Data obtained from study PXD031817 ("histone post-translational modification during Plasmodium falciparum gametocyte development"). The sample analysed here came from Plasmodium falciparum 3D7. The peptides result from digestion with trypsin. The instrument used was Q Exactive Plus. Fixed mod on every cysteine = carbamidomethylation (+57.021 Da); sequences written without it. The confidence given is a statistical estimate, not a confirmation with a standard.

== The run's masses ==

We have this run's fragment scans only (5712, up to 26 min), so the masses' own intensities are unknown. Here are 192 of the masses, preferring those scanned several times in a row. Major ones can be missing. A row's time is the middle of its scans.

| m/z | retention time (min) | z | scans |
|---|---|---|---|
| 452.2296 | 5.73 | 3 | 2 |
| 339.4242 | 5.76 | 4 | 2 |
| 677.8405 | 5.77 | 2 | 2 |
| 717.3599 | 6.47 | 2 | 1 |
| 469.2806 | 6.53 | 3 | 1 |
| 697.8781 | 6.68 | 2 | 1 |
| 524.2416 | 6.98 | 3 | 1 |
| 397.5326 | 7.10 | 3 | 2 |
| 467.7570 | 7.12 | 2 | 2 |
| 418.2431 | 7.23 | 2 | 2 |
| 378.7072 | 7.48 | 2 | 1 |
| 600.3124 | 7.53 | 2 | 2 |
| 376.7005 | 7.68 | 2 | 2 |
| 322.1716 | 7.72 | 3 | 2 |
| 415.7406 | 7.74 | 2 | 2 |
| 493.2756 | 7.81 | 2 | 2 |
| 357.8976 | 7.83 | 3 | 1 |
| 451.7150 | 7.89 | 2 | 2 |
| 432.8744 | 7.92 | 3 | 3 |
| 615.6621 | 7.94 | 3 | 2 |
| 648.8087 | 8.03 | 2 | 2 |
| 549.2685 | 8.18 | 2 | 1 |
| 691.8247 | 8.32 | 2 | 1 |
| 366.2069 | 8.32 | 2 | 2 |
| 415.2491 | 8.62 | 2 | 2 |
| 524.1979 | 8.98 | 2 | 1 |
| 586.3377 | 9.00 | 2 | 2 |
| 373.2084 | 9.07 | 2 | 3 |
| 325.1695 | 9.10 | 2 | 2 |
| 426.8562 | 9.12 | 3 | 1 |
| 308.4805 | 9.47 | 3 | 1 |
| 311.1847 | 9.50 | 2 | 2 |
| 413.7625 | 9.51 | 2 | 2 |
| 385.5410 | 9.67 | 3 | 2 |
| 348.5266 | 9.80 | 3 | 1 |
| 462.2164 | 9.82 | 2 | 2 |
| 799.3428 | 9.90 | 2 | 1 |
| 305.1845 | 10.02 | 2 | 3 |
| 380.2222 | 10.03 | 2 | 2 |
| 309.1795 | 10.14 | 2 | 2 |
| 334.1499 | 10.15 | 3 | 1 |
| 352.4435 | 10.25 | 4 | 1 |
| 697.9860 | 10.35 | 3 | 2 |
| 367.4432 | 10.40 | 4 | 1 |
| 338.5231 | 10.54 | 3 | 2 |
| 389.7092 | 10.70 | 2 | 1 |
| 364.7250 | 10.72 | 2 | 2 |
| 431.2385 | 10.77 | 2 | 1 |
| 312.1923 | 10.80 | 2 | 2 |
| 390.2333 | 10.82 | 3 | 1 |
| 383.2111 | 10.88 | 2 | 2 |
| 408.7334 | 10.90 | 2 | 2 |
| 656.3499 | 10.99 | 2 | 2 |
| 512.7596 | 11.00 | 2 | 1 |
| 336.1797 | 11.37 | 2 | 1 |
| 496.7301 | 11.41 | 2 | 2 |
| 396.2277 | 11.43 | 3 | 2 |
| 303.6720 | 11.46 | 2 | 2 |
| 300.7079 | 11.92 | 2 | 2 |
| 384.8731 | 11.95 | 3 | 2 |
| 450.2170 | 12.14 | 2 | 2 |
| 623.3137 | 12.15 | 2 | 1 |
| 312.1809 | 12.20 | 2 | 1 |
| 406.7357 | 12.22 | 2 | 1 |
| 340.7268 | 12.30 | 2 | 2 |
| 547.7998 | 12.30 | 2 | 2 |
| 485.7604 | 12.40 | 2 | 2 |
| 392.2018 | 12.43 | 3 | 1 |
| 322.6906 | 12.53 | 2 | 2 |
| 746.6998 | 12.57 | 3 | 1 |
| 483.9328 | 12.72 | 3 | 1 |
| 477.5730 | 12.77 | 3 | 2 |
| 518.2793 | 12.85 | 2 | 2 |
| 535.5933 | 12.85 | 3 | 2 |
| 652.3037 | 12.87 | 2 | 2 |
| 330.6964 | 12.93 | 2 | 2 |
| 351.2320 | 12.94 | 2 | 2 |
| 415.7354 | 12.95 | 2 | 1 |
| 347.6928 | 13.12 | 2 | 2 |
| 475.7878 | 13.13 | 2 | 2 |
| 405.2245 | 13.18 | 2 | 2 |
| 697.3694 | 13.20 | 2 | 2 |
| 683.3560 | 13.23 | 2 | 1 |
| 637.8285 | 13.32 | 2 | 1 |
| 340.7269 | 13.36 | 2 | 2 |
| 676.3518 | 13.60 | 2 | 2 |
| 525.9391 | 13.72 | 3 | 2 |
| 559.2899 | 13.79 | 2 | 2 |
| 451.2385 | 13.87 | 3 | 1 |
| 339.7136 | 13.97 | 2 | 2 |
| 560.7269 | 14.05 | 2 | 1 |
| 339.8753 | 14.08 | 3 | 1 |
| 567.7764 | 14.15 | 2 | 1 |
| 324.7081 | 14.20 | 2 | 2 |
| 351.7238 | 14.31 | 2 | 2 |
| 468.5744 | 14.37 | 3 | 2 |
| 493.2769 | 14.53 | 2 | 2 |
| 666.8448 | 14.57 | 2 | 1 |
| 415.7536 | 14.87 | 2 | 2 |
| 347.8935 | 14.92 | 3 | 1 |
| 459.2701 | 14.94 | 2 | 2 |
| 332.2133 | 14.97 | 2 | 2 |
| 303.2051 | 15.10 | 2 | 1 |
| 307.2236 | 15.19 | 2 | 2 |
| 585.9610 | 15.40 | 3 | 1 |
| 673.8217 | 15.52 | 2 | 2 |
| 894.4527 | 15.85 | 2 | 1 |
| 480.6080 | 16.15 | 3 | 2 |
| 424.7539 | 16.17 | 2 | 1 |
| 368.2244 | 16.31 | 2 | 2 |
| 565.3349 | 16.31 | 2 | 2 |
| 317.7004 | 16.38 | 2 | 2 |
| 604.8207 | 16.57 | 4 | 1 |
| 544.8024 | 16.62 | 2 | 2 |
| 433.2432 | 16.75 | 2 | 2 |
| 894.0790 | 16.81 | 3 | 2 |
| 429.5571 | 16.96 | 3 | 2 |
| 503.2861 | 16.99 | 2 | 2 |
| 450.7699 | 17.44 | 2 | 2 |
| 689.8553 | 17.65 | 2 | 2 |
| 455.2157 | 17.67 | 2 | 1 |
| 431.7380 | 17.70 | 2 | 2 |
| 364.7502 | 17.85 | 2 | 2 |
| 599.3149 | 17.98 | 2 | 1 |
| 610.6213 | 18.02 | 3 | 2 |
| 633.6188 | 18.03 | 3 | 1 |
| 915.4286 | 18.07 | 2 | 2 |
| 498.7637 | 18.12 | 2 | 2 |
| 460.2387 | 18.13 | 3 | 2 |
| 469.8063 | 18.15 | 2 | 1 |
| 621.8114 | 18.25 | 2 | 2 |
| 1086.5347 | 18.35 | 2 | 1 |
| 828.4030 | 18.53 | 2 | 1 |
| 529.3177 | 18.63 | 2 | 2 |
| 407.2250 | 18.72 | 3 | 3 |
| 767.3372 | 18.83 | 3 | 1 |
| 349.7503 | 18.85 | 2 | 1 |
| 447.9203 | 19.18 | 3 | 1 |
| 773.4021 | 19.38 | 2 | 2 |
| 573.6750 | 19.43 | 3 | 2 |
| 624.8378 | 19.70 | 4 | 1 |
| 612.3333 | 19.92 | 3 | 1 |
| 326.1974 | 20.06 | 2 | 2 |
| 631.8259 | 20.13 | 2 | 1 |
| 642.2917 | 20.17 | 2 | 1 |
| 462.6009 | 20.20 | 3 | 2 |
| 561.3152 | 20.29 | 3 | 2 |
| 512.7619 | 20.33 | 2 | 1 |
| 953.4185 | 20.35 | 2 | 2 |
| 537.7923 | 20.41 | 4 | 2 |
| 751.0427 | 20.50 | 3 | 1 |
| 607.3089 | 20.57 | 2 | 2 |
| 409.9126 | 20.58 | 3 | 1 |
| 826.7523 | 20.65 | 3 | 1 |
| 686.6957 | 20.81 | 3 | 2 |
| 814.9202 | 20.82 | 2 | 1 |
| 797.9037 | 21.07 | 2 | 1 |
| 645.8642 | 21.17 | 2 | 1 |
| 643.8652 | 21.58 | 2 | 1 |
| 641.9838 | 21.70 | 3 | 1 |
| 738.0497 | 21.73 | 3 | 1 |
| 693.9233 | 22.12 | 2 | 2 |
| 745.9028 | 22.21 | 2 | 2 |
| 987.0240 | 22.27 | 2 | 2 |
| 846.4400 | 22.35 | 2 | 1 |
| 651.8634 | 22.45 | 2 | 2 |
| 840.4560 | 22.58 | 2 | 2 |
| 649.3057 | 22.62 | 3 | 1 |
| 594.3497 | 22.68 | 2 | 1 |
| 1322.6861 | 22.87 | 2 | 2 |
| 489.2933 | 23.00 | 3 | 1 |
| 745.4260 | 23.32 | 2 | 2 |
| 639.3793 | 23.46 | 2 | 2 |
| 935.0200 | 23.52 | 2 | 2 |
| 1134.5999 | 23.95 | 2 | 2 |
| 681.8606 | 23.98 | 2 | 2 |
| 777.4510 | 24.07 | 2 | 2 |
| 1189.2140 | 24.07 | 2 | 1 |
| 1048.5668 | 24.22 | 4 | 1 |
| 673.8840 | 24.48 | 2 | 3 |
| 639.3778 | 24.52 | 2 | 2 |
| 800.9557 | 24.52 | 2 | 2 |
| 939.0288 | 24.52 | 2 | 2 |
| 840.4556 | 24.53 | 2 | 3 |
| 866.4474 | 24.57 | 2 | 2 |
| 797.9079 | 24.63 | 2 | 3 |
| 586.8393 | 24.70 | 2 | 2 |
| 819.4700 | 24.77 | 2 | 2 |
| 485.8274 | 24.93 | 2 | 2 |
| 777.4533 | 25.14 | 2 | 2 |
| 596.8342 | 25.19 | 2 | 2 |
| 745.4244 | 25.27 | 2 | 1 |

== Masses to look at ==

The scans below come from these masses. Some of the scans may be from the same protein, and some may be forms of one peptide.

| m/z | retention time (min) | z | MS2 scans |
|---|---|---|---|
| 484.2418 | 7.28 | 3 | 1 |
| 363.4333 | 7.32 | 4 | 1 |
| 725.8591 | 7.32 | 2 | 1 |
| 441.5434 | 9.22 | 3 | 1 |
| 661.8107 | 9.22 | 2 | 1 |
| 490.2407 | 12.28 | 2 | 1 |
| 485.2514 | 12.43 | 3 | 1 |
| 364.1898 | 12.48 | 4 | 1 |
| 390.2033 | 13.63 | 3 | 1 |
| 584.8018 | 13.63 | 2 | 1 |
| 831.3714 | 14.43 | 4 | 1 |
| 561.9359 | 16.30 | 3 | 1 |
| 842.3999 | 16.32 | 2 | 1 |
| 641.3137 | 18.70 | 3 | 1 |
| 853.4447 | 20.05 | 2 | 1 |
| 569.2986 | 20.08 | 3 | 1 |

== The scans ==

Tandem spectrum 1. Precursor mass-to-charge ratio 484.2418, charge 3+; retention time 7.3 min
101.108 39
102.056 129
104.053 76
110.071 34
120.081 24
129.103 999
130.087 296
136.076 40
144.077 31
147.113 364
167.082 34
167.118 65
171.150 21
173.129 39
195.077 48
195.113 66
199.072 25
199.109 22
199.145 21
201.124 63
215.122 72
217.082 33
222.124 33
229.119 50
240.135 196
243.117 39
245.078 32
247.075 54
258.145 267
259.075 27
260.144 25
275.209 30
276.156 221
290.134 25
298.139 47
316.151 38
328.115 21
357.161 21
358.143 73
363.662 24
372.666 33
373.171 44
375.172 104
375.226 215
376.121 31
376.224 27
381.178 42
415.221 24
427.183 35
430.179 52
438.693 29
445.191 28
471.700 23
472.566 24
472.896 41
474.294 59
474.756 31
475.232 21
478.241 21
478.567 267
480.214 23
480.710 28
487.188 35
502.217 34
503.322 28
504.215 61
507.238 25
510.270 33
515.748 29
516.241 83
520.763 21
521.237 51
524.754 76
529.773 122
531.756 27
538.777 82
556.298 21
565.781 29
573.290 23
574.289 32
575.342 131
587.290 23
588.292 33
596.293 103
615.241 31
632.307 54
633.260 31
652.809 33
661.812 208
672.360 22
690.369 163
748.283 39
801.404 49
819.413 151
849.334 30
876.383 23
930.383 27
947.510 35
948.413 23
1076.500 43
Candidate: KMDEKEDTVVEK
ID confidence: confident
From: Exported protein family 1 (PF3D7_0114000, B9ZSJ2)
Assignments:
m/z 147.113: y1
m/z 276.156: y2
m/z 375.226: y3
m/z 474.294: y4
m/z 575.342: y5
m/z 690.369: y6
m/z 819.413: y7
m/z 947.510: y8
m/z 538.777: y9^2+
m/z 596.293: y10^2+
m/z 661.812: y11^2+
m/z 260.144: b2
m/z 375.172: b3
m/z 504.215: b4
m/z 632.307: b5
m/z 381.178: b6^2+
m/z 876.383: b7
m/z 438.693: b7^2+
m/z 1076.500: b9
m/z 588.292: b10^2+
m/z 652.809: b11^2+
m/z 129.103: y1-H2O
m/z 130.087: y1-NH3
m/z 258.145: y2-H2O
m/z 672.360: y6-H2O
m/z 801.404: y7-H2O
m/z 529.773: y9-H2O^2+
m/z 587.290: y10-H2O^2+
m/z 243.117: b2-NH3
m/z 357.161: b3-H2O
m/z 358.143: b3-NH3
m/z 487.188: b4-NH3
m/z 372.666: b6-NH3^2+
m/z 430.179: b7-NH3^2+
m/z 480.214: b8-H2O^2+
m/z 480.710: b8-NH3^2+
m/z 101.108: a1
m/z 478.241: prec-H2O^3+
m/z 478.567: prec-NH3^3+
m/z 171.150: internal VV-CO
m/z 173.129: internal TV-CO
m/z 199.072: internal DT-H2O
m/z 199.145: internal VV
m/z 201.124: internal TV
m/z 217.082: internal DT
m/z 229.119: internal VE
m/z 245.078: internal DE
m/z 247.075: internal MD
m/z 298.139: internal DTV-H2O
m/z 316.151: internal DTV
m/z 373.171: internal DEK
m/z 376.121: internal MDE
m/z 415.221: internal DTVV
m/z 445.191: internal EDTV
m/z 502.217: internal DEKE
m/z 102.056: imm. E
m/z 104.053: imm. M

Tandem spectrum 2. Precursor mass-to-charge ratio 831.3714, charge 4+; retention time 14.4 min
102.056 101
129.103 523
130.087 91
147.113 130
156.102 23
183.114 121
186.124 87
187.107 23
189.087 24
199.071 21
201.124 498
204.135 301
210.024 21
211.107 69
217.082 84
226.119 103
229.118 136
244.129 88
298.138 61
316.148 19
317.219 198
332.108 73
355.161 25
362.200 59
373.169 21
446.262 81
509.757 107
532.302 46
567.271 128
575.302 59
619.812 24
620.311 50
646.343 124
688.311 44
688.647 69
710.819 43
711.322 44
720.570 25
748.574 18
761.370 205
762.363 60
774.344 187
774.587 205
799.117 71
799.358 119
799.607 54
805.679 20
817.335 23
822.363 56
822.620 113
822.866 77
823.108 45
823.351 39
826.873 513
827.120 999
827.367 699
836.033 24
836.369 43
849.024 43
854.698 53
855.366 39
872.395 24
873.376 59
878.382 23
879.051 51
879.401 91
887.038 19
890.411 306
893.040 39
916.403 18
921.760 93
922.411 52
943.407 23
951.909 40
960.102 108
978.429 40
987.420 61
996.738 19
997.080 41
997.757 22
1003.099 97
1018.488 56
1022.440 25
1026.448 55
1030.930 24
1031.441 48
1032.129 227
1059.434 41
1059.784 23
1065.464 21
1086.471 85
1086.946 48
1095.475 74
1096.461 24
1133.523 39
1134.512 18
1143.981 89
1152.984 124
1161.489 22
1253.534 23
Candidate: GEVSEDIEVQEEEGEKEESEDKGDAEELGK
ID confidence: fairly confident
From: Exported protein family 1 (PF3D7_0114000, B9ZSJ2)
Assignments:
m/z 147.113: y1
m/z 204.135: y2
m/z 317.219: y3
m/z 446.262: y4
m/z 575.302: y5
m/z 646.343: y6
m/z 761.370: y7
m/z 373.169: b4
m/z 854.698: b23^3+
m/z 893.040: b24^3+
m/z 129.103: y1-H2O
m/z 130.087: y1-NH3
m/z 186.124: y2-H2O
m/z 187.107: y2-NH3
m/z 916.403: y17-H2O^2+
m/z 355.161: b4-H2O
m/z 826.873: prec-H2O^4+
m/z 827.120: prec-NH3^4+
m/z 298.138: internal EVS-H2O
m/z 316.148: internal EVS
m/z 332.108: internal SED
m/z 102.056: imm. E
m/z 827.367: prec-NH3^4+ 13C

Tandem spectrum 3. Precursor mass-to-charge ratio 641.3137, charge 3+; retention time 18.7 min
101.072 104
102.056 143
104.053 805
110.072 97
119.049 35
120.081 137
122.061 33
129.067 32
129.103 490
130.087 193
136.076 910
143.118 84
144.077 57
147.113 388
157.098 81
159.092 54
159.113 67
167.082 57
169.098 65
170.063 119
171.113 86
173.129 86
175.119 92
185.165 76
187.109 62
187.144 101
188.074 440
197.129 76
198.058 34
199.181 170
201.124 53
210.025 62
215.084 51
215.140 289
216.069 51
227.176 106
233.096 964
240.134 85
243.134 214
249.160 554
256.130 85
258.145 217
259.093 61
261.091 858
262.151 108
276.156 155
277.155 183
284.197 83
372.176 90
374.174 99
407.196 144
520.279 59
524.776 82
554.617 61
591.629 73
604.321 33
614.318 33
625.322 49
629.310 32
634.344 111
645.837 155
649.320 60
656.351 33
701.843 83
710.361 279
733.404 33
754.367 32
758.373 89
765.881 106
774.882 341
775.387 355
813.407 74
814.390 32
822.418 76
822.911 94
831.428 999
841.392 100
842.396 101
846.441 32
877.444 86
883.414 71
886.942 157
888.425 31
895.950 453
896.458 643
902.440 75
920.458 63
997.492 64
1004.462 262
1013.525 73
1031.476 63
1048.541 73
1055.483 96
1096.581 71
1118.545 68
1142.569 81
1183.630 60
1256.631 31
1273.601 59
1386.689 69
Candidate: MELEELEKRDELMEK
ID confidence: confident
From: Exported protein family 1 (PF3D7_0114000, B9ZSJ2)
Assignments:
m/z 147.113: y1
m/z 276.156: y2
m/z 407.196: y3
m/z 520.279: y4
m/z 649.320: y5
m/z 920.458: y7
m/z 1048.541: y8
m/z 524.776: y8^2+
m/z 645.837: y10^2+
m/z 710.361: y11^2+
m/z 774.882: y12^2+
m/z 831.428: y13^2+
m/z 554.617: y13^3+
m/z 895.950: y14^2+
m/z 261.091: b2
m/z 374.174: b3
m/z 1273.601: b10
m/z 758.373: b12^2+
m/z 888.425: b14^2+
m/z 129.103: y1-H2O
m/z 130.087: y1-NH3
m/z 258.145: y2-H2O
m/z 902.440: y7-H2O
m/z 765.881: y12-H2O^2+
m/z 822.418: y13-H2O^2+
m/z 822.911: y13-NH3^2+
m/z 886.942: y14-H2O^2+
m/z 233.096: a2
m/z 215.140: internal EL-CO
m/z 243.134: internal EL
m/z 259.093: internal EE
m/z 372.176: internal ELE
m/z 102.056: imm. E
m/z 104.053: imm. M
m/z 775.387: y12^2+ 13C
m/z 896.458: y14^2+ 13C

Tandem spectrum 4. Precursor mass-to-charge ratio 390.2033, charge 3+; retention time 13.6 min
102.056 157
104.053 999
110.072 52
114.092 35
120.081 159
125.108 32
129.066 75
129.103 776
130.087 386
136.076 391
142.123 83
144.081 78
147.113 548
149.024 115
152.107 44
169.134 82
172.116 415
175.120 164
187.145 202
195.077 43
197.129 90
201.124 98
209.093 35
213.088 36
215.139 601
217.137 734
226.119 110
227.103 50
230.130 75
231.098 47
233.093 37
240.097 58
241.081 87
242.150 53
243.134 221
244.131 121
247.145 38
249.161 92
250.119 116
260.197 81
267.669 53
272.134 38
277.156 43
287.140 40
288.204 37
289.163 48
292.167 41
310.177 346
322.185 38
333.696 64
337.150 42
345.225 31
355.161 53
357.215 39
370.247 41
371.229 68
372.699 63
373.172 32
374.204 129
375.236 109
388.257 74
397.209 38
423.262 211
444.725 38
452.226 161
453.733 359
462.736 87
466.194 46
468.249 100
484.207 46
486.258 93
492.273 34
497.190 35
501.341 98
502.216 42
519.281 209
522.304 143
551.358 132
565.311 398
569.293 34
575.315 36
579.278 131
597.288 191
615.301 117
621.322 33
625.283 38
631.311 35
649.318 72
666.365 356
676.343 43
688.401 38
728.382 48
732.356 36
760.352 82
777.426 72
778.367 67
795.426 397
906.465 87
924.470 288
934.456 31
Candidate: MLEEDKLYK
ID confidence: confident
From: Exported protein family 1 (PF3D7_0114000, B9ZSJ2)
Assignments:
m/z 147.113: y1
m/z 310.177: y2
m/z 423.262: y3
m/z 551.358: y4
m/z 333.696: y5^2+
m/z 795.426: y6
m/z 924.470: y7
m/z 462.736: y7^2+
m/z 519.281: y8^2+
m/z 129.103: y1-H2O
m/z 130.087: y1-NH3
m/z 292.167: y2-H2O
m/z 267.669: y4-NH3^2+
m/z 906.465: y7-H2O
m/z 453.733: y7-H2O^2+
m/z 217.137: a2
m/z 355.161: internal EDK-H2O
m/z 357.215: internal DKL
m/z 373.172: internal EDK
m/z 486.258: internal EDKL
m/z 502.216: internal EEDK
m/z 102.056: imm. E
m/z 104.053: imm. M
m/z 136.076: imm. Y

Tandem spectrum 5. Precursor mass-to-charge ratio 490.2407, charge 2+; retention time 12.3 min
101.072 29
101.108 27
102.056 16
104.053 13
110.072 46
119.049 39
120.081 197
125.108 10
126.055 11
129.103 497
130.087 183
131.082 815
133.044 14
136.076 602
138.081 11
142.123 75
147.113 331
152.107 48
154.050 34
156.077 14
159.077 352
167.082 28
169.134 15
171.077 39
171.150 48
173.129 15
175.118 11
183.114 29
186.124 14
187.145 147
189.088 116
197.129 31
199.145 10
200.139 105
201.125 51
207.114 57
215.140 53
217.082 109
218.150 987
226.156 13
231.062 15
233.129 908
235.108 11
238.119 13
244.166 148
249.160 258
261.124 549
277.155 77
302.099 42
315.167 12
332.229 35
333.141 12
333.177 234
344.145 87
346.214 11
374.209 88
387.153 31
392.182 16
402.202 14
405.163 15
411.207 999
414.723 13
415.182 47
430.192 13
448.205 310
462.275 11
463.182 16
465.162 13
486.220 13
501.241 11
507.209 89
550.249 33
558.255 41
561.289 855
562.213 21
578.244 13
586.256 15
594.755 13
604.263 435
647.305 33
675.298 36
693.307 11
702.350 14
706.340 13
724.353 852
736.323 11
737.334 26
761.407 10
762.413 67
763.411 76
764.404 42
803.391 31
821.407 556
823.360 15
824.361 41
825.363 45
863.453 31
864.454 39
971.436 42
Candidate: SAPYIDDAK
ID confidence: confident
From: Exported protein family 1 (PF3D7_0114000, B9ZSJ2)
Assignments:
m/z 147.113: y1
m/z 218.150: y2
m/z 333.177: y3
m/z 448.205: y4
m/z 561.289: y5
m/z 724.353: y6
m/z 821.407: y7
m/z 411.207: y7^2+
m/z 159.077: b2
m/z 647.305: b6
m/z 129.103: y1-H2O
m/z 130.087: y1-NH3
m/z 200.139: y2-H2O
m/z 201.125: y2-NH3
m/z 315.167: y3-H2O
m/z 430.192: y4-H2O
m/z 706.340: y6-H2O
m/z 803.391: y7-H2O
m/z 402.202: y7-H2O^2+
m/z 238.119: b3-H2O
m/z 131.082: a2
m/z 231.062: internal DD
m/z 233.129: internal PY-CO
m/z 249.160: internal YI-CO
m/z 261.124: internal PY
m/z 277.155: internal YI
m/z 302.099: internal DDA
m/z 344.145: internal IDD
m/z 374.209: internal PYI
m/z 392.182: internal YID
m/z 415.182: internal IDDA
m/z 507.209: internal YIDD
m/z 604.263: internal PYIDD
m/z 675.298: internal PYIDDA
m/z 101.108: imm. K
m/z 136.076: imm. Y

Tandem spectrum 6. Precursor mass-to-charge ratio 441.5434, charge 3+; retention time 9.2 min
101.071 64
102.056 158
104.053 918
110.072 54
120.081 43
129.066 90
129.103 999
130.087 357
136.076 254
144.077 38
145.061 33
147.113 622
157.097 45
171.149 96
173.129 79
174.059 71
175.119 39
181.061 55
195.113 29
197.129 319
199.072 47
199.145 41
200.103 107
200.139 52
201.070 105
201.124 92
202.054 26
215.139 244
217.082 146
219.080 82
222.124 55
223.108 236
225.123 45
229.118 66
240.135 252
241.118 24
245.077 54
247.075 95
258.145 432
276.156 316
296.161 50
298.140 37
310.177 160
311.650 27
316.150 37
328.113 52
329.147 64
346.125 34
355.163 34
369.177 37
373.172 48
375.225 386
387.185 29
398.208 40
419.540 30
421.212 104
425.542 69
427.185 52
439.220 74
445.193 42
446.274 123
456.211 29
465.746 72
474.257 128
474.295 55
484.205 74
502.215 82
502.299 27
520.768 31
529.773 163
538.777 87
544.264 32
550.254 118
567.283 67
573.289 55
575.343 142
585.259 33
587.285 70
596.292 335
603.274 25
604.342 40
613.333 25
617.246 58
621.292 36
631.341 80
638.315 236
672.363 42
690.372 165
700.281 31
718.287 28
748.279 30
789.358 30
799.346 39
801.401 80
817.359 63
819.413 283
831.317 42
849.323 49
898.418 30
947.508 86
Compared with scan 1, this peptide measures about 128.10 Da lighter. Recurring here: scan 1's y3, y4, y5, y6, y7, y8, y9^2+ and y10^2+. Shifted by that mass: that scan's b3 to 247.075 (b2 here), b7 to 748.279 (b6 here).
Candidate: MDEKEDTVVEK
ID confidence: confident
From: Exported protein family 1 (PF3D7_0114000, B9ZSJ2)
Assignments:
m/z 147.113: y1
m/z 276.156: y2
m/z 375.225: y3
m/z 474.295: y4
m/z 575.343: y5
m/z 690.372: y6
m/z 819.413: y7
m/z 947.508: y8
m/z 474.257: y8^2+
m/z 538.777: y9^2+
m/z 596.292: y10^2+
m/z 247.075: b2
m/z 748.279: b6
m/z 849.323: b7
m/z 129.103: y1-H2O
m/z 130.087: y1-NH3
m/z 258.145: y2-H2O
m/z 672.363: y6-H2O
m/z 801.401: y7-H2O
m/z 465.746: y8-NH3^2+
m/z 529.773: y9-H2O^2+
m/z 587.285: y10-H2O^2+
m/z 831.317: b7-H2O
m/z 219.080: a2
m/z 171.149: internal VV-CO
m/z 173.129: internal TV-CO
m/z 199.072: internal DT-H2O
m/z 199.145: internal VV
m/z 201.124: internal TV
m/z 217.082: internal DT
m/z 229.118: internal VE
m/z 245.077: internal DE
m/z 298.140: internal DTV-H2O
m/z 316.150: internal DTV
m/z 328.113: internal EDT-H2O
m/z 346.125: internal EDT
m/z 355.163: internal DEK-H2O
m/z 369.177: internal EKE-H2O
m/z 373.172: internal DEK
m/z 387.185: internal EKE
m/z 445.193: internal EDTV
m/z 502.215: internal DEKE
m/z 102.056: imm. E
m/z 104.053: imm. M

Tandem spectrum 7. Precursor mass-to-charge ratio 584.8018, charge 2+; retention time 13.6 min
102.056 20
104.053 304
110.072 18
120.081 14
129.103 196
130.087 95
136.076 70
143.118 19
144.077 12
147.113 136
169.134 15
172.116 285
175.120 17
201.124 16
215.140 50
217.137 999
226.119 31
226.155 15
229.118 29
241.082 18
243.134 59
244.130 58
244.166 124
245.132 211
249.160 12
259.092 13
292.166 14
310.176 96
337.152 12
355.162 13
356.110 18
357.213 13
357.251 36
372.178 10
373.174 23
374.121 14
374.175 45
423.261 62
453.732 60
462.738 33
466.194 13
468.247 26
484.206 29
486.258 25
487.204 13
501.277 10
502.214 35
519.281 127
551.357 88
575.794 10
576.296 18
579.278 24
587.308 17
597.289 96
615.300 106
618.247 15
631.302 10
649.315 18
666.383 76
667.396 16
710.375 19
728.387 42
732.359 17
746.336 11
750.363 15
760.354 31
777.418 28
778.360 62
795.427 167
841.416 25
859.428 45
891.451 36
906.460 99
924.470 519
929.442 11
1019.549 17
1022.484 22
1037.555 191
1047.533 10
Same neutral mass as scan 4, in a different charge state and at about the same time. Shared peaks include that scan's y1, y2, y3, y4, y6, y7, y7^2+ and y8^2+.
Candidate: MLEEDKLYK
ID confidence: confident
From: Exported protein family 1 (PF3D7_0114000, B9ZSJ2)
Assignments:
m/z 147.113: y1
m/z 310.176: y2
m/z 423.261: y3
m/z 551.357: y4
m/z 666.383: y5
m/z 795.427: y6
m/z 924.470: y7
m/z 462.738: y7^2+
m/z 1037.555: y8
m/z 519.281: y8^2+
m/z 245.132: b2
m/z 374.175: b3
m/z 618.247: b5
m/z 746.336: b6
m/z 859.428: b7
m/z 1022.484: b8
m/z 129.103: y1-H2O
m/z 130.087: y1-NH3
m/z 292.166: y2-H2O
m/z 777.418: y6-H2O
m/z 906.460: y7-H2O
m/z 453.732: y7-H2O^2+
m/z 1019.549: y8-H2O
m/z 841.416: b7-H2O
m/z 217.137: a2
m/z 575.794: prec-H2O^2+
m/z 215.140: internal LE-CO
m/z 241.082: internal EE-H2O
m/z 243.134: internal LE
m/z 244.130: internal DK
m/z 259.092: internal EE
m/z 355.162: internal EDK-H2O
m/z 356.110: internal EED-H2O
m/z 357.213: internal DKL
m/z 372.178: internal LEE
m/z 373.174: internal EDK
m/z 374.121: internal EED
m/z 486.258: internal EDKL
m/z 487.204: internal LEED
m/z 502.214: internal EEDK
m/z 102.056: imm. E
m/z 104.053: imm. M
m/z 136.076: imm. Y

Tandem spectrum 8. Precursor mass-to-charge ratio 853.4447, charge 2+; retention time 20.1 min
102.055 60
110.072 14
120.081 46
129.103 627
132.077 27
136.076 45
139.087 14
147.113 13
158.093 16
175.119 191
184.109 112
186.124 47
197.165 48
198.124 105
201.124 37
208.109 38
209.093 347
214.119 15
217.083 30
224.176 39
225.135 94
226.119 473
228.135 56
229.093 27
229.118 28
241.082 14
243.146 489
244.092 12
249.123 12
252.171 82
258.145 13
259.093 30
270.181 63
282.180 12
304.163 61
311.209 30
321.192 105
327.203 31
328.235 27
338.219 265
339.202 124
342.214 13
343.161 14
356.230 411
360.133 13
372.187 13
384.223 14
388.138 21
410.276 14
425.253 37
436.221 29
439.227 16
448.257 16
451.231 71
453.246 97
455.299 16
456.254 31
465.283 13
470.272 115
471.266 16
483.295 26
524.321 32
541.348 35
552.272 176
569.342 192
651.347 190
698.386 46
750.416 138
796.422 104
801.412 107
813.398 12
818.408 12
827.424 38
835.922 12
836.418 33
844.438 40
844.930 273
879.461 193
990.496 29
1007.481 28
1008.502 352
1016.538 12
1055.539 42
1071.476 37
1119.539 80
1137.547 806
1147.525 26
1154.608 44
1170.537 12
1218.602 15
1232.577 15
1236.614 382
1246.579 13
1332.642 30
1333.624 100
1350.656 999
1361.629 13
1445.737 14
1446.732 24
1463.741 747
Candidate: NKLNVEEEVVTFER
ID confidence: confident
From: Exported protein family 1 (PF3D7_0114000, B9ZSJ2)
Assignments:
m/z 175.119: y1
m/z 304.163: y2
m/z 451.231: y3
m/z 651.347: y5
m/z 750.416: y6
m/z 879.461: y7
m/z 1008.502: y8
m/z 1137.547: y9
m/z 1236.614: y10
m/z 1350.656: y11
m/z 1463.741: y12
m/z 796.422: y13^2+
m/z 243.146: b2
m/z 356.230: b3
m/z 470.272: b4
m/z 569.342: b5
m/z 698.386: b6
m/z 827.424: b7
m/z 1055.539: b9
m/z 1154.608: b10
m/z 158.093: y1-NH3
m/z 990.496: y8-H2O
m/z 1119.539: y9-H2O
m/z 1218.602: y10-H2O
m/z 1332.642: y11-H2O
m/z 1333.624: y11-NH3
m/z 1445.737: y12-H2O
m/z 225.135: b2-H2O
m/z 226.119: b2-NH3
m/z 338.219: b3-H2O
m/z 339.202: b3-NH3
m/z 453.246: b4-NH3
m/z 328.235: a3
m/z 541.348: a5
m/z 844.438: prec-H2O^2+
m/z 844.930: prec-NH3^2+
m/z 186.124: internal NV-CO
m/z 201.124: internal VT
m/z 214.119: internal NV
m/z 228.135: internal LN
m/z 229.118: internal VE
m/z 241.082: internal EE-H2O
m/z 249.123: internal TF
m/z 259.093: internal EE
m/z 327.203: internal LNV
m/z 343.161: internal NVE
m/z 388.138: internal EEE
m/z 455.299: internal KLNV
m/z 102.055: imm. E
m/z 120.081: imm. F
m/z 1446.732: y12-H2O 13C

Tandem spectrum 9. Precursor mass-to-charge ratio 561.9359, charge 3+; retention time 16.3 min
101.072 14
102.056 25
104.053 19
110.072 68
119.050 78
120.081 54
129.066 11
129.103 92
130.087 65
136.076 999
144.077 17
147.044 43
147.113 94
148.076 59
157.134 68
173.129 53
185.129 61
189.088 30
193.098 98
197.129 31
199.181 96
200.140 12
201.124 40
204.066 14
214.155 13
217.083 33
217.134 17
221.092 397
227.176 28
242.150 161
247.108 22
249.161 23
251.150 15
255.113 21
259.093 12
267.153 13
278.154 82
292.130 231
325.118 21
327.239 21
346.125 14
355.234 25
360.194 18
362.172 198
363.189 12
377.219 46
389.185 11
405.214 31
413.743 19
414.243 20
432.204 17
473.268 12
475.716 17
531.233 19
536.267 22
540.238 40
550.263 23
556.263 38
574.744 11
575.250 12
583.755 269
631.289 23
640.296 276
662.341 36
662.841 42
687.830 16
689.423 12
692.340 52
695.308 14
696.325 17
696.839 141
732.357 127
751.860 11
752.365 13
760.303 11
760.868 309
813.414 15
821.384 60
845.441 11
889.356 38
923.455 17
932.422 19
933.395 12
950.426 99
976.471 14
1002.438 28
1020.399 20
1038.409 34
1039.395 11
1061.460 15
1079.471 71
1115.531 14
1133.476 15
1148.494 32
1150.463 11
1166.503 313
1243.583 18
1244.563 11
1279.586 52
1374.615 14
Candidate: YGALISEEEEREMK
ID confidence: confident
From: Exported protein family 1 (PF3D7_0114000, B9ZSJ2)
Assignments:
m/z 147.113: y1
m/z 278.154: y2
m/z 692.340: y5
m/z 821.384: y6
m/z 950.426: y7
m/z 475.716: y7^2+
m/z 1079.471: y8
m/z 540.238: y8^2+
m/z 1166.503: y9
m/z 583.755: y9^2+
m/z 1279.586: y10
m/z 640.296: y10^2+
m/z 696.839: y11^2+
m/z 732.357: y12^2+
m/z 760.868: y13^2+
m/z 221.092: b2
m/z 292.130: b3
m/z 405.214: b4
m/z 129.103: y1-H2O
m/z 130.087: y1-NH3
m/z 389.185: y3-H2O
m/z 932.422: y7-H2O
m/z 933.395: y7-NH3
m/z 1061.460: y8-H2O
m/z 531.233: y8-H2O^2+
m/z 1148.494: y9-H2O
m/z 574.744: y9-H2O^2+
m/z 631.289: y10-H2O^2+
m/z 687.830: y11-H2O^2+
m/z 751.860: y13-H2O^2+
m/z 695.308: b12-NH3^2+
m/z 193.098: a2
m/z 377.219: a4
m/z 556.263: prec-NH3^3+
m/z 101.072: internal GA-CO
m/z 129.066: internal GA
m/z 157.134: internal AL-CO
m/z 173.129: internal IS-CO
m/z 185.129: internal AL
m/z 189.088: internal SE-CO
m/z 199.181: internal LI-CO
m/z 201.124: internal IS
m/z 217.083: internal SE
m/z 227.176: internal LI
m/z 242.150: internal GAL
m/z 259.093: internal EE
m/z 346.125: internal SEE
m/z 355.234: internal GALI
m/z 102.056: imm. E
m/z 104.053: imm. M
m/z 136.076: imm. Y
m/z 575.250: y9-H2O^2+ 13C
m/z 752.365: y13-H2O^2+ 13C

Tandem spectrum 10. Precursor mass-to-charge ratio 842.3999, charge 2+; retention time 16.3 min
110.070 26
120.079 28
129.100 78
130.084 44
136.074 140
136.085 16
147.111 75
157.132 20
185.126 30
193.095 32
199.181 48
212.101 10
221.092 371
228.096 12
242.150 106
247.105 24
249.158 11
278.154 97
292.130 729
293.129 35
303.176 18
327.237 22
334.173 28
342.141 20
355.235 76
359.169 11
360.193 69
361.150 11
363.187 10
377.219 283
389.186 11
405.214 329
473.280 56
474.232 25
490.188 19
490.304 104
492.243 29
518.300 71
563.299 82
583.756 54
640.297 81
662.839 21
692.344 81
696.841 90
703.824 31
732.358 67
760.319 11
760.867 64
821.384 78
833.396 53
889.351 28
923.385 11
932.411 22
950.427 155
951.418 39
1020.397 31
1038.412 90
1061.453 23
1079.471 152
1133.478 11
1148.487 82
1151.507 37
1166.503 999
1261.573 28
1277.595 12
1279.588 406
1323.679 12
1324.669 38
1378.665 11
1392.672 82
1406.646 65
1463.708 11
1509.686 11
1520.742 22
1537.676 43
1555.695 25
Same neutral mass as scan 9, at another charge and at about the same time. Recurring here: scan 9's y8, y9, y9^2+, y10, y10^2+, y11^2+, y12^2+ and y13^2+.
Candidate: YGALISEEEEREMK
ID confidence: confident
From: Exported protein family 1 (PF3D7_0114000, B9ZSJ2)
Assignments:
m/z 147.111: y1
m/z 278.154: y2
m/z 563.299: y4
m/z 692.344: y5
m/z 821.384: y6
m/z 950.427: y7
m/z 1079.471: y8
m/z 1166.503: y9
m/z 583.756: y9^2+
m/z 1279.588: y10
m/z 640.297: y10^2+
m/z 1392.672: y11
m/z 696.841: y11^2+
m/z 1463.708: y12
m/z 732.358: y12^2+
m/z 1520.742: y13
m/z 760.867: y13^2+
m/z 221.092: b2
m/z 292.130: b3
m/z 405.214: b4
m/z 518.300: b5
m/z 1277.595: b11
m/z 1406.646: b12
m/z 703.824: b12^2+
m/z 1537.676: b13
m/z 130.084: y1-NH3
m/z 389.186: y3-H2O
m/z 932.411: y7-H2O
m/z 1061.453: y8-H2O
m/z 1148.487: y9-H2O
m/z 1261.573: y10-H2O
m/z 193.095: a2
m/z 377.219: a4
m/z 490.304: a5
m/z 1509.686: a13
m/z 833.396: prec-H2O^2+
m/z 242.150: internal GAL
m/z 355.235: internal GALI
m/z 136.074: imm. Y

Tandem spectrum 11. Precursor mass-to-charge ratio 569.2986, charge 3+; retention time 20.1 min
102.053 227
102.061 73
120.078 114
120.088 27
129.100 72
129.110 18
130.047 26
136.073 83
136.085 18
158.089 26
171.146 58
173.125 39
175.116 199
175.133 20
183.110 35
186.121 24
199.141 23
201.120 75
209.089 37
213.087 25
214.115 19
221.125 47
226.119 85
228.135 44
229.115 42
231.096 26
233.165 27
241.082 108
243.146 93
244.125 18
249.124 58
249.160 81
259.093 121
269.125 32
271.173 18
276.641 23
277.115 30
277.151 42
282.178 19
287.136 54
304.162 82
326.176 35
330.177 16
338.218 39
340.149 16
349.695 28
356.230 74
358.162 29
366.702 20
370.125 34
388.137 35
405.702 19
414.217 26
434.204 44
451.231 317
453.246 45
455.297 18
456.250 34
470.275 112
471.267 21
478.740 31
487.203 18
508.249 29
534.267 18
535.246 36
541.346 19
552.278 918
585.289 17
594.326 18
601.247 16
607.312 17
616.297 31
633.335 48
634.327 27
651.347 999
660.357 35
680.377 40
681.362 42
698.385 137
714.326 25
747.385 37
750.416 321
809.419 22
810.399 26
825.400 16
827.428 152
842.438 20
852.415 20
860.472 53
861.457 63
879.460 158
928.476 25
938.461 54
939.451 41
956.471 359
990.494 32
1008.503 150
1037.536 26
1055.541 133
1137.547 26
The same neutral mass as scan 8, in a different charge state and at about the same time. Shared peaks include that scan's b9, y2, y3, y5, y6, y7, y8 and y9.
Candidate: NKLNVEEEVVTFER
ID confidence: confident
From: Exported protein family 1 (PF3D7_0114000, B9ZSJ2)
Assignments:
m/z 304.162: y2
m/z 451.231: y3
m/z 226.119: y3^2+
m/z 552.278: y4
m/z 276.641: y4^2+
m/z 651.347: y5
m/z 326.176: y5^2+
m/z 750.416: y6
m/z 879.460: y7
m/z 1008.503: y8
m/z 1137.547: y9
m/z 243.146: b2
m/z 356.230: b3
m/z 470.275: b4
m/z 698.385: b6
m/z 349.695: b6^2+
m/z 827.428: b7
m/z 414.217: b7^2+
m/z 956.471: b8
m/z 478.740: b8^2+
m/z 1055.541: b9
m/z 287.136: y2-NH3
m/z 434.204: y3-NH3
m/z 534.267: y4-H2O
m/z 633.335: y5-H2O
m/z 634.327: y5-NH3
m/z 366.702: y6-H2O^2+
m/z 990.494: y8-H2O
m/z 338.218: b3-H2O
m/z 453.246: b4-NH3
m/z 680.377: b6-H2O
m/z 681.362: b6-NH3
m/z 809.419: b7-H2O
m/z 810.399: b7-NH3
m/z 405.702: b7-NH3^2+
m/z 938.461: b8-H2O
m/z 939.451: b8-NH3
m/z 1037.536: b9-H2O
m/z 928.476: a8
m/z 228.135: internal LN
m/z 241.082: internal EE-H2O
m/z 249.124: internal TF
m/z 259.093: internal EE
m/z 340.149: internal VEE-H2O
m/z 358.162: internal VEE
m/z 370.125: internal EEE-H2O
m/z 388.137: internal EEE
m/z 455.297: internal KLNV
m/z 487.203: internal VEEE

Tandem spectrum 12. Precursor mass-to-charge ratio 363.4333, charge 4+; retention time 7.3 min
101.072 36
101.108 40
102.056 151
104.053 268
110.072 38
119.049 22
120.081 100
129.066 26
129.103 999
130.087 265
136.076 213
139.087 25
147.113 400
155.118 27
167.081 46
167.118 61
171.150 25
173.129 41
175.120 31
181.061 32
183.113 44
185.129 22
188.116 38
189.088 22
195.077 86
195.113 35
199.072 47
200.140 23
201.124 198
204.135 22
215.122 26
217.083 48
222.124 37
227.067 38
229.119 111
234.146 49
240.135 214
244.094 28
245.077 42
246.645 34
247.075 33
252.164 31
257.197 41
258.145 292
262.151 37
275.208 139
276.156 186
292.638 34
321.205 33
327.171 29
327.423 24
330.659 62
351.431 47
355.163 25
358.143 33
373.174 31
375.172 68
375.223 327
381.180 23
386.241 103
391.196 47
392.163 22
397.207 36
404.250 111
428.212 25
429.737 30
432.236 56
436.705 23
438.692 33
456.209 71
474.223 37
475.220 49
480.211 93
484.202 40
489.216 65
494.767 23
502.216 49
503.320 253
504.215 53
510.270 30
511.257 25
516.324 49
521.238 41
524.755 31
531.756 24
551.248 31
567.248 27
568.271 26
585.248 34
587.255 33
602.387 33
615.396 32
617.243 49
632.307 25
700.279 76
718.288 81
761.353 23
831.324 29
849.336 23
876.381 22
The same neutral mass as scan 1, at another charge and at about the same time. Recurring here: scan 1's b4, b5, b6^2+, b7, b7^2+, y1, y2 and y3.
Candidate: KMDEKEDTVVEK
ID confidence: fairly confident
Next best: MDEKEDTVVEKK [doubtful]
Different peptides fit this precursor.
From: Exported protein family 1 (PF3D7_0114000, B9ZSJ2)
Assignments (best match):
m/z 147.113: y1
m/z 276.156: y2
m/z 375.223: y3
m/z 188.116: y3^2+
m/z 375.172: b3
m/z 504.215: b4
m/z 632.307: b5
m/z 761.353: b6
m/z 381.180: b6^2+
m/z 876.381: b7
m/z 438.692: b7^2+
m/z 489.216: b8^2+
m/z 129.103: y1-H2O
m/z 130.087: y1-NH3
m/z 258.145: y2-H2O
m/z 358.143: b3-NH3
m/z 244.094: b4-NH3^2+
m/z 480.211: b8-H2O^2+
m/z 101.108: a1
m/z 355.163: internal DEK-H2O
m/z 373.174: internal DEK
m/z 474.223: internal KEDT
m/z 502.216: internal DEKE
m/z 102.056: imm. E
m/z 104.053: imm. M

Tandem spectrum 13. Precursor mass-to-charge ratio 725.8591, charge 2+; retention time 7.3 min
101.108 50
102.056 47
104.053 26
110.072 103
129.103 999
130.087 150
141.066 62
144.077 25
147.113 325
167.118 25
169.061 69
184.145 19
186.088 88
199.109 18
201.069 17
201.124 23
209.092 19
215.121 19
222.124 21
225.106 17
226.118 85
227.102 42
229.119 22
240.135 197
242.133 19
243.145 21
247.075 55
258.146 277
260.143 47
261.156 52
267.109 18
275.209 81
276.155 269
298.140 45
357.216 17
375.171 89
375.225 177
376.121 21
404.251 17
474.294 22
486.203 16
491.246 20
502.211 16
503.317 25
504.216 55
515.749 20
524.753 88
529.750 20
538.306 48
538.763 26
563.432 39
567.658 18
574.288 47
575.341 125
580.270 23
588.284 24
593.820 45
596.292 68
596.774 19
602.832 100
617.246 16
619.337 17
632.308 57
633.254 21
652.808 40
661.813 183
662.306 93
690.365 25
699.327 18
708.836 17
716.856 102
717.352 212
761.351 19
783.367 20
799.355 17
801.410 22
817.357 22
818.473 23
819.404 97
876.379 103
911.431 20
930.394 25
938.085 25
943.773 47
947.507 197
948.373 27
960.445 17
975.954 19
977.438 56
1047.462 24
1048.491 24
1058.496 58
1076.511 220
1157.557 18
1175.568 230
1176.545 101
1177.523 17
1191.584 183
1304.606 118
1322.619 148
Same neutral mass as scan 1, at another charge and at about the same time. Recurring here: scan 1's y3, y4, y5, y6, y7, y8, y10^2+ and y11^2+.
Candidate: KMDEKEDTVVEK
ID confidence: confident
From: Exported protein family 1 (PF3D7_0114000, B9ZSJ2)
Assignments:
m/z 147.113: y1
m/z 276.155: y2
m/z 375.225: y3
m/z 474.294: y4
m/z 575.341: y5
m/z 690.365: y6
m/z 819.404: y7
m/z 947.507: y8
m/z 1191.584: y10
m/z 596.292: y10^2+
m/z 1322.619: y11
m/z 661.813: y11^2+
m/z 260.143: b2
m/z 375.171: b3
m/z 504.216: b4
m/z 632.308: b5
m/z 761.351: b6
m/z 876.379: b7
m/z 1175.568: b10
m/z 588.284: b10^2+
m/z 1304.606: b11
m/z 652.808: b11^2+
m/z 129.103: y1-H2O
m/z 130.087: y1-NH3
m/z 258.146: y2-H2O
m/z 357.216: y3-H2O
m/z 242.133: b2-H2O
m/z 486.203: b4-H2O
m/z 529.750: b9-H2O^2+
m/z 1157.557: b10-H2O
m/z 101.108: a1
m/z 716.856: prec-H2O^2+
m/z 717.352: prec-NH3^2+
m/z 201.124: internal TV
m/z 229.119: internal VE
m/z 247.075: internal MD
m/z 376.121: internal MDE
m/z 102.056: imm. E
m/z 104.053: imm. M

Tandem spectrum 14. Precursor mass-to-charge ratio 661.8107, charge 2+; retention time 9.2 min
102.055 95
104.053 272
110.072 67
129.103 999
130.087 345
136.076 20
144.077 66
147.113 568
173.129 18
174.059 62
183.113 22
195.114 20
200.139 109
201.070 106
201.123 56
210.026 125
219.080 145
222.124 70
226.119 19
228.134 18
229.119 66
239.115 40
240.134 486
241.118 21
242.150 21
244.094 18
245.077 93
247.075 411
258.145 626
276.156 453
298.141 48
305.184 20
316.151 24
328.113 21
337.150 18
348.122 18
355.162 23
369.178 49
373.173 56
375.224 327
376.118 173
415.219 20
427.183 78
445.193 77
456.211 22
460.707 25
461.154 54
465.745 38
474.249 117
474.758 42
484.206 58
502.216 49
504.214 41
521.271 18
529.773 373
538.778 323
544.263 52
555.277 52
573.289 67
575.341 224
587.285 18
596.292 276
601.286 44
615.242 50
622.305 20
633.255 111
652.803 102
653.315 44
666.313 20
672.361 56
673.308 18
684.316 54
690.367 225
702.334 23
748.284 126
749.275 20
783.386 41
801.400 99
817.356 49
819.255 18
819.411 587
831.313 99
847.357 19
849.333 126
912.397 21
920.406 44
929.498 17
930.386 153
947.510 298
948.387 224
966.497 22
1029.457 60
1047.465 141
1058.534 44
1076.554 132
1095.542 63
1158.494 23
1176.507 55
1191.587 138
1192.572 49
Same neutral mass as scan 6, in a different charge state and at about the same time. Recurring here: that scan's y2, y3, y5, y6, y7, y8, y9^2+ and y10^2+.
Candidate: MDEKEDTVVEK
ID confidence: confident
From: Exported protein family 1 (PF3D7_0114000, B9ZSJ2)
Assignments:
m/z 147.113: y1
m/z 276.156: y2
m/z 375.224: y3
m/z 575.341: y5
m/z 690.367: y6
m/z 819.411: y7
m/z 947.510: y8
m/z 1076.554: y9
m/z 538.778: y9^2+
m/z 1191.587: y10
m/z 596.292: y10^2+
m/z 247.075: b2
m/z 376.118: b3
m/z 504.214: b4
m/z 633.255: b5
m/z 748.284: b6
m/z 849.333: b7
m/z 1047.465: b9
m/z 1176.507: b10
m/z 129.103: y1-H2O
m/z 130.087: y1-NH3
m/z 258.145: y2-H2O
m/z 672.361: y6-H2O
m/z 801.400: y7-H2O
m/z 929.498: y8-H2O
m/z 465.745: y8-NH3^2+
m/z 1058.534: y9-H2O
m/z 529.773: y9-H2O^2+
m/z 587.285: y10-H2O^2+
m/z 615.242: b5-H2O
m/z 831.313: b7-H2O
m/z 930.386: b8-H2O
m/z 1029.457: b9-H2O
m/z 1158.494: b10-H2O
m/z 219.080: a2
m/z 348.122: a3
m/z 652.803: prec-H2O^2+
m/z 173.129: internal TV-CO
m/z 183.113: internal TV-H2O
m/z 201.123: internal TV
m/z 229.119: internal VE
m/z 245.077: internal DE
m/z 298.141: internal DTV-H2O
m/z 316.151: internal DTV
m/z 355.162: internal DEK-H2O
m/z 373.173: internal DEK
m/z 415.219: internal DTVV
m/z 445.193: internal EDTV
m/z 502.216: internal DEKE
m/z 102.055: imm. E
m/z 104.053: imm. M

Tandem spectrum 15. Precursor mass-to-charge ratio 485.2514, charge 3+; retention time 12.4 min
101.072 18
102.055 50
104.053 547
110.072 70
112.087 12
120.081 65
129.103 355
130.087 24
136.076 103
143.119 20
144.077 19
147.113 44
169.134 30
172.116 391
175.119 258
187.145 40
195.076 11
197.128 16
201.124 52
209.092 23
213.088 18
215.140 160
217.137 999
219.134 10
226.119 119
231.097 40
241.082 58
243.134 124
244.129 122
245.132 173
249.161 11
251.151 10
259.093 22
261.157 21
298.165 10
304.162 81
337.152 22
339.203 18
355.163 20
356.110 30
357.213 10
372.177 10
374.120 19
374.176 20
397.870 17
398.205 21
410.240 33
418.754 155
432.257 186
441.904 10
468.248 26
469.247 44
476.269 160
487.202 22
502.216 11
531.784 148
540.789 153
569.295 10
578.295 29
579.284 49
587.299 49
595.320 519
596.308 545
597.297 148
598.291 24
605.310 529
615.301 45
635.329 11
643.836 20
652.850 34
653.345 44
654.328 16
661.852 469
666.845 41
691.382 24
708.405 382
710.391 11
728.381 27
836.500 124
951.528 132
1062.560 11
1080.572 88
Compared with scan 7, this peptide measures about 285.14 Da heavier. The peaks in common include scan 7's b2 and b3. Moved by the same mass: that scan's y1 to 432.257 (y3 here), y2 to 595.320 (y4 here), y3 to 708.405 (y5 here), y4 to 836.500 (y6 here), y5 to 951.528 (y7 here).
Candidate: MLEEDKLYKER
ID confidence: confident
From: Exported protein family 1 (PF3D7_0114000, B9ZSJ2)
Assignments:
m/z 175.119: y1
m/z 304.162: y2
m/z 432.257: y3
m/z 595.320: y4
m/z 298.165: y4^2+
m/z 708.405: y5
m/z 836.500: y6
m/z 418.754: y6^2+
m/z 951.528: y7
m/z 476.269: y7^2+
m/z 1080.572: y8
m/z 540.789: y8^2+
m/z 605.310: y9^2+
m/z 661.852: y10^2+
m/z 245.132: b2
m/z 374.176: b3
m/z 578.295: y4-NH3
m/z 691.382: y5-NH3
m/z 410.240: y6-NH3^2+
m/z 1062.560: y8-H2O
m/z 531.784: y8-H2O^2+
m/z 596.308: y9-H2O^2+
m/z 652.850: y10-H2O^2+
m/z 653.345: y10-NH3^2+
m/z 217.137: a2
m/z 215.140: internal LE-CO
m/z 231.097: internal EE-CO
m/z 241.082: internal EE-H2O
m/z 243.134: internal LE
m/z 244.129: internal DK
m/z 259.093: internal EE
m/z 356.110: internal EED-H2O
m/z 357.213: internal DKL
m/z 372.177: internal LEE
m/z 374.120: internal EED
m/z 487.202: internal LEED
m/z 502.216: internal EEDK
m/z 102.055: imm. E
m/z 104.053: imm. M
m/z 112.087: imm. R-NH3
m/z 136.076: imm. Y

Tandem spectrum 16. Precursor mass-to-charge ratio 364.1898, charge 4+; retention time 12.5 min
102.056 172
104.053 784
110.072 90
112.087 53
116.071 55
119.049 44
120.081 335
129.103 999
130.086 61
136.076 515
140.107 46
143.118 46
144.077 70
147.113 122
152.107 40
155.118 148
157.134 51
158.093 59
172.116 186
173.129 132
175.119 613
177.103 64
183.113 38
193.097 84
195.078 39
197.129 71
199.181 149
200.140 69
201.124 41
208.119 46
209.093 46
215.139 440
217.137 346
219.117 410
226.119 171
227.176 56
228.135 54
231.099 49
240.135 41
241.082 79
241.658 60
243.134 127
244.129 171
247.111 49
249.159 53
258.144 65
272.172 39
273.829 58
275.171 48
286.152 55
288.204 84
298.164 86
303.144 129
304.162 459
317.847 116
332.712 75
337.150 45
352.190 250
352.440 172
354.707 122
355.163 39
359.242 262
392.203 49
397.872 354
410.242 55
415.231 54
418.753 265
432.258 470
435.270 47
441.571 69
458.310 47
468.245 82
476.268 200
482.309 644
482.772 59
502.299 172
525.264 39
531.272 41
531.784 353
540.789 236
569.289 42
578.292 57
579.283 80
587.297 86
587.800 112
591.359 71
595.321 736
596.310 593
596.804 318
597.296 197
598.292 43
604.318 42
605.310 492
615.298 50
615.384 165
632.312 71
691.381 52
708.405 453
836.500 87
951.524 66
The same neutral mass as scan 15, at another charge and at about the same time. The peaks in common include scan 15's y4^2+, y5, y6, y6^2+, y7, y7^2+, y8^2+ and y9^2+.
Candidate: MLEEDKLYKER
ID confidence: confident
From: Exported protein family 1 (PF3D7_0114000, B9ZSJ2)
Assignments:
m/z 175.119: y1
m/z 304.162: y2
m/z 432.258: y3
m/z 595.321: y4
m/z 298.164: y4^2+
m/z 708.405: y5
m/z 354.707: y5^2+
m/z 836.500: y6
m/z 418.753: y6^2+
m/z 951.524: y7
m/z 476.268: y7^2+
m/z 317.847: y7^3+
m/z 540.789: y8^2+
m/z 605.310: y9^2+
m/z 441.571: y10^3+
m/z 158.093: y1-NH3
m/z 286.152: y2-H2O
m/z 415.231: y3-NH3
m/z 208.119: y3-NH3^2+
m/z 578.292: y4-NH3
m/z 691.381: y5-NH3
m/z 410.242: y6-NH3^2+
m/z 531.784: y8-H2O^2+
m/z 596.310: y9-H2O^2+
m/z 217.137: a2
m/z 215.139: internal LE-CO
m/z 240.135: internal KE-H2O
m/z 243.134: internal LE
m/z 244.129: internal DK
m/z 258.144: internal KE
m/z 102.056: imm. E
m/z 104.053: imm. M
m/z 112.087: imm. R-NH3
m/z 136.076: imm. Y

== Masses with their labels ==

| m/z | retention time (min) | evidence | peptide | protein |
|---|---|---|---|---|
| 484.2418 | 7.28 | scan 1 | KMDEKEDTVVEK | Exported protein family 1 (B9ZSJ2) |
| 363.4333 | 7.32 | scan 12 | KMDEKEDTVVEK | Exported protein family 1 (B9ZSJ2) |
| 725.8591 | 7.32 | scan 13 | KMDEKEDTVVEK | Exported protein family 1 (B9ZSJ2) |
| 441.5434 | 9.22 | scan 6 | MDEKEDTVVEK | Exported protein family 1 (B9ZSJ2) |
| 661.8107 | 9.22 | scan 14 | MDEKEDTVVEK | Exported protein family 1 (B9ZSJ2) |
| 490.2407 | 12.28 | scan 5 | SAPYIDDAK | Exported protein family 1 (B9ZSJ2) |
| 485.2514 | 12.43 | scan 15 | MLEEDKLYKER | Exported protein family 1 (B9ZSJ2) |
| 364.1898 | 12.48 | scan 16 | MLEEDKLYKER | Exported protein family 1 (B9ZSJ2) |
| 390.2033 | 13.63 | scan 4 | MLEEDKLYK | Exported protein family 1 (B9ZSJ2) |
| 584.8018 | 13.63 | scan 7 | MLEEDKLYK | Exported protein family 1 (B9ZSJ2) |
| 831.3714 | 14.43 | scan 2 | GEVSEDIEVQEEEGEKEESEDKGDAEELGK | Exported protein family 1 (B9ZSJ2) |
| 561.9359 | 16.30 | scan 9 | YGALISEEEEREMK | Exported protein family 1 (B9ZSJ2) |
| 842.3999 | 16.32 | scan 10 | YGALISEEEEREMK | Exported protein family 1 (B9ZSJ2) |
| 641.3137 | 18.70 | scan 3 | MELEELEKRDELMEK | Exported protein family 1 (B9ZSJ2) |
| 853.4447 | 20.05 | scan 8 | NKLNVEEEVVTFER | Exported protein family 1 (B9ZSJ2) |
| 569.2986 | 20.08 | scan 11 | NKLNVEEEVVTFER | Exported protein family 1 (B9ZSJ2) |

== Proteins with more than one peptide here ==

- Scans 1, 2, 3, 4, 5, 6, 7, 8, 9, 10, 11, 12, 13, 14, 15 and 16: 9 peptides of Exported protein family 1 (PF3D7_0114000, B9ZSJ2). These scans cover residues 121-143, 148-162, 242-252, 258-271, 276-287 and 542-571 of its 1463 residues.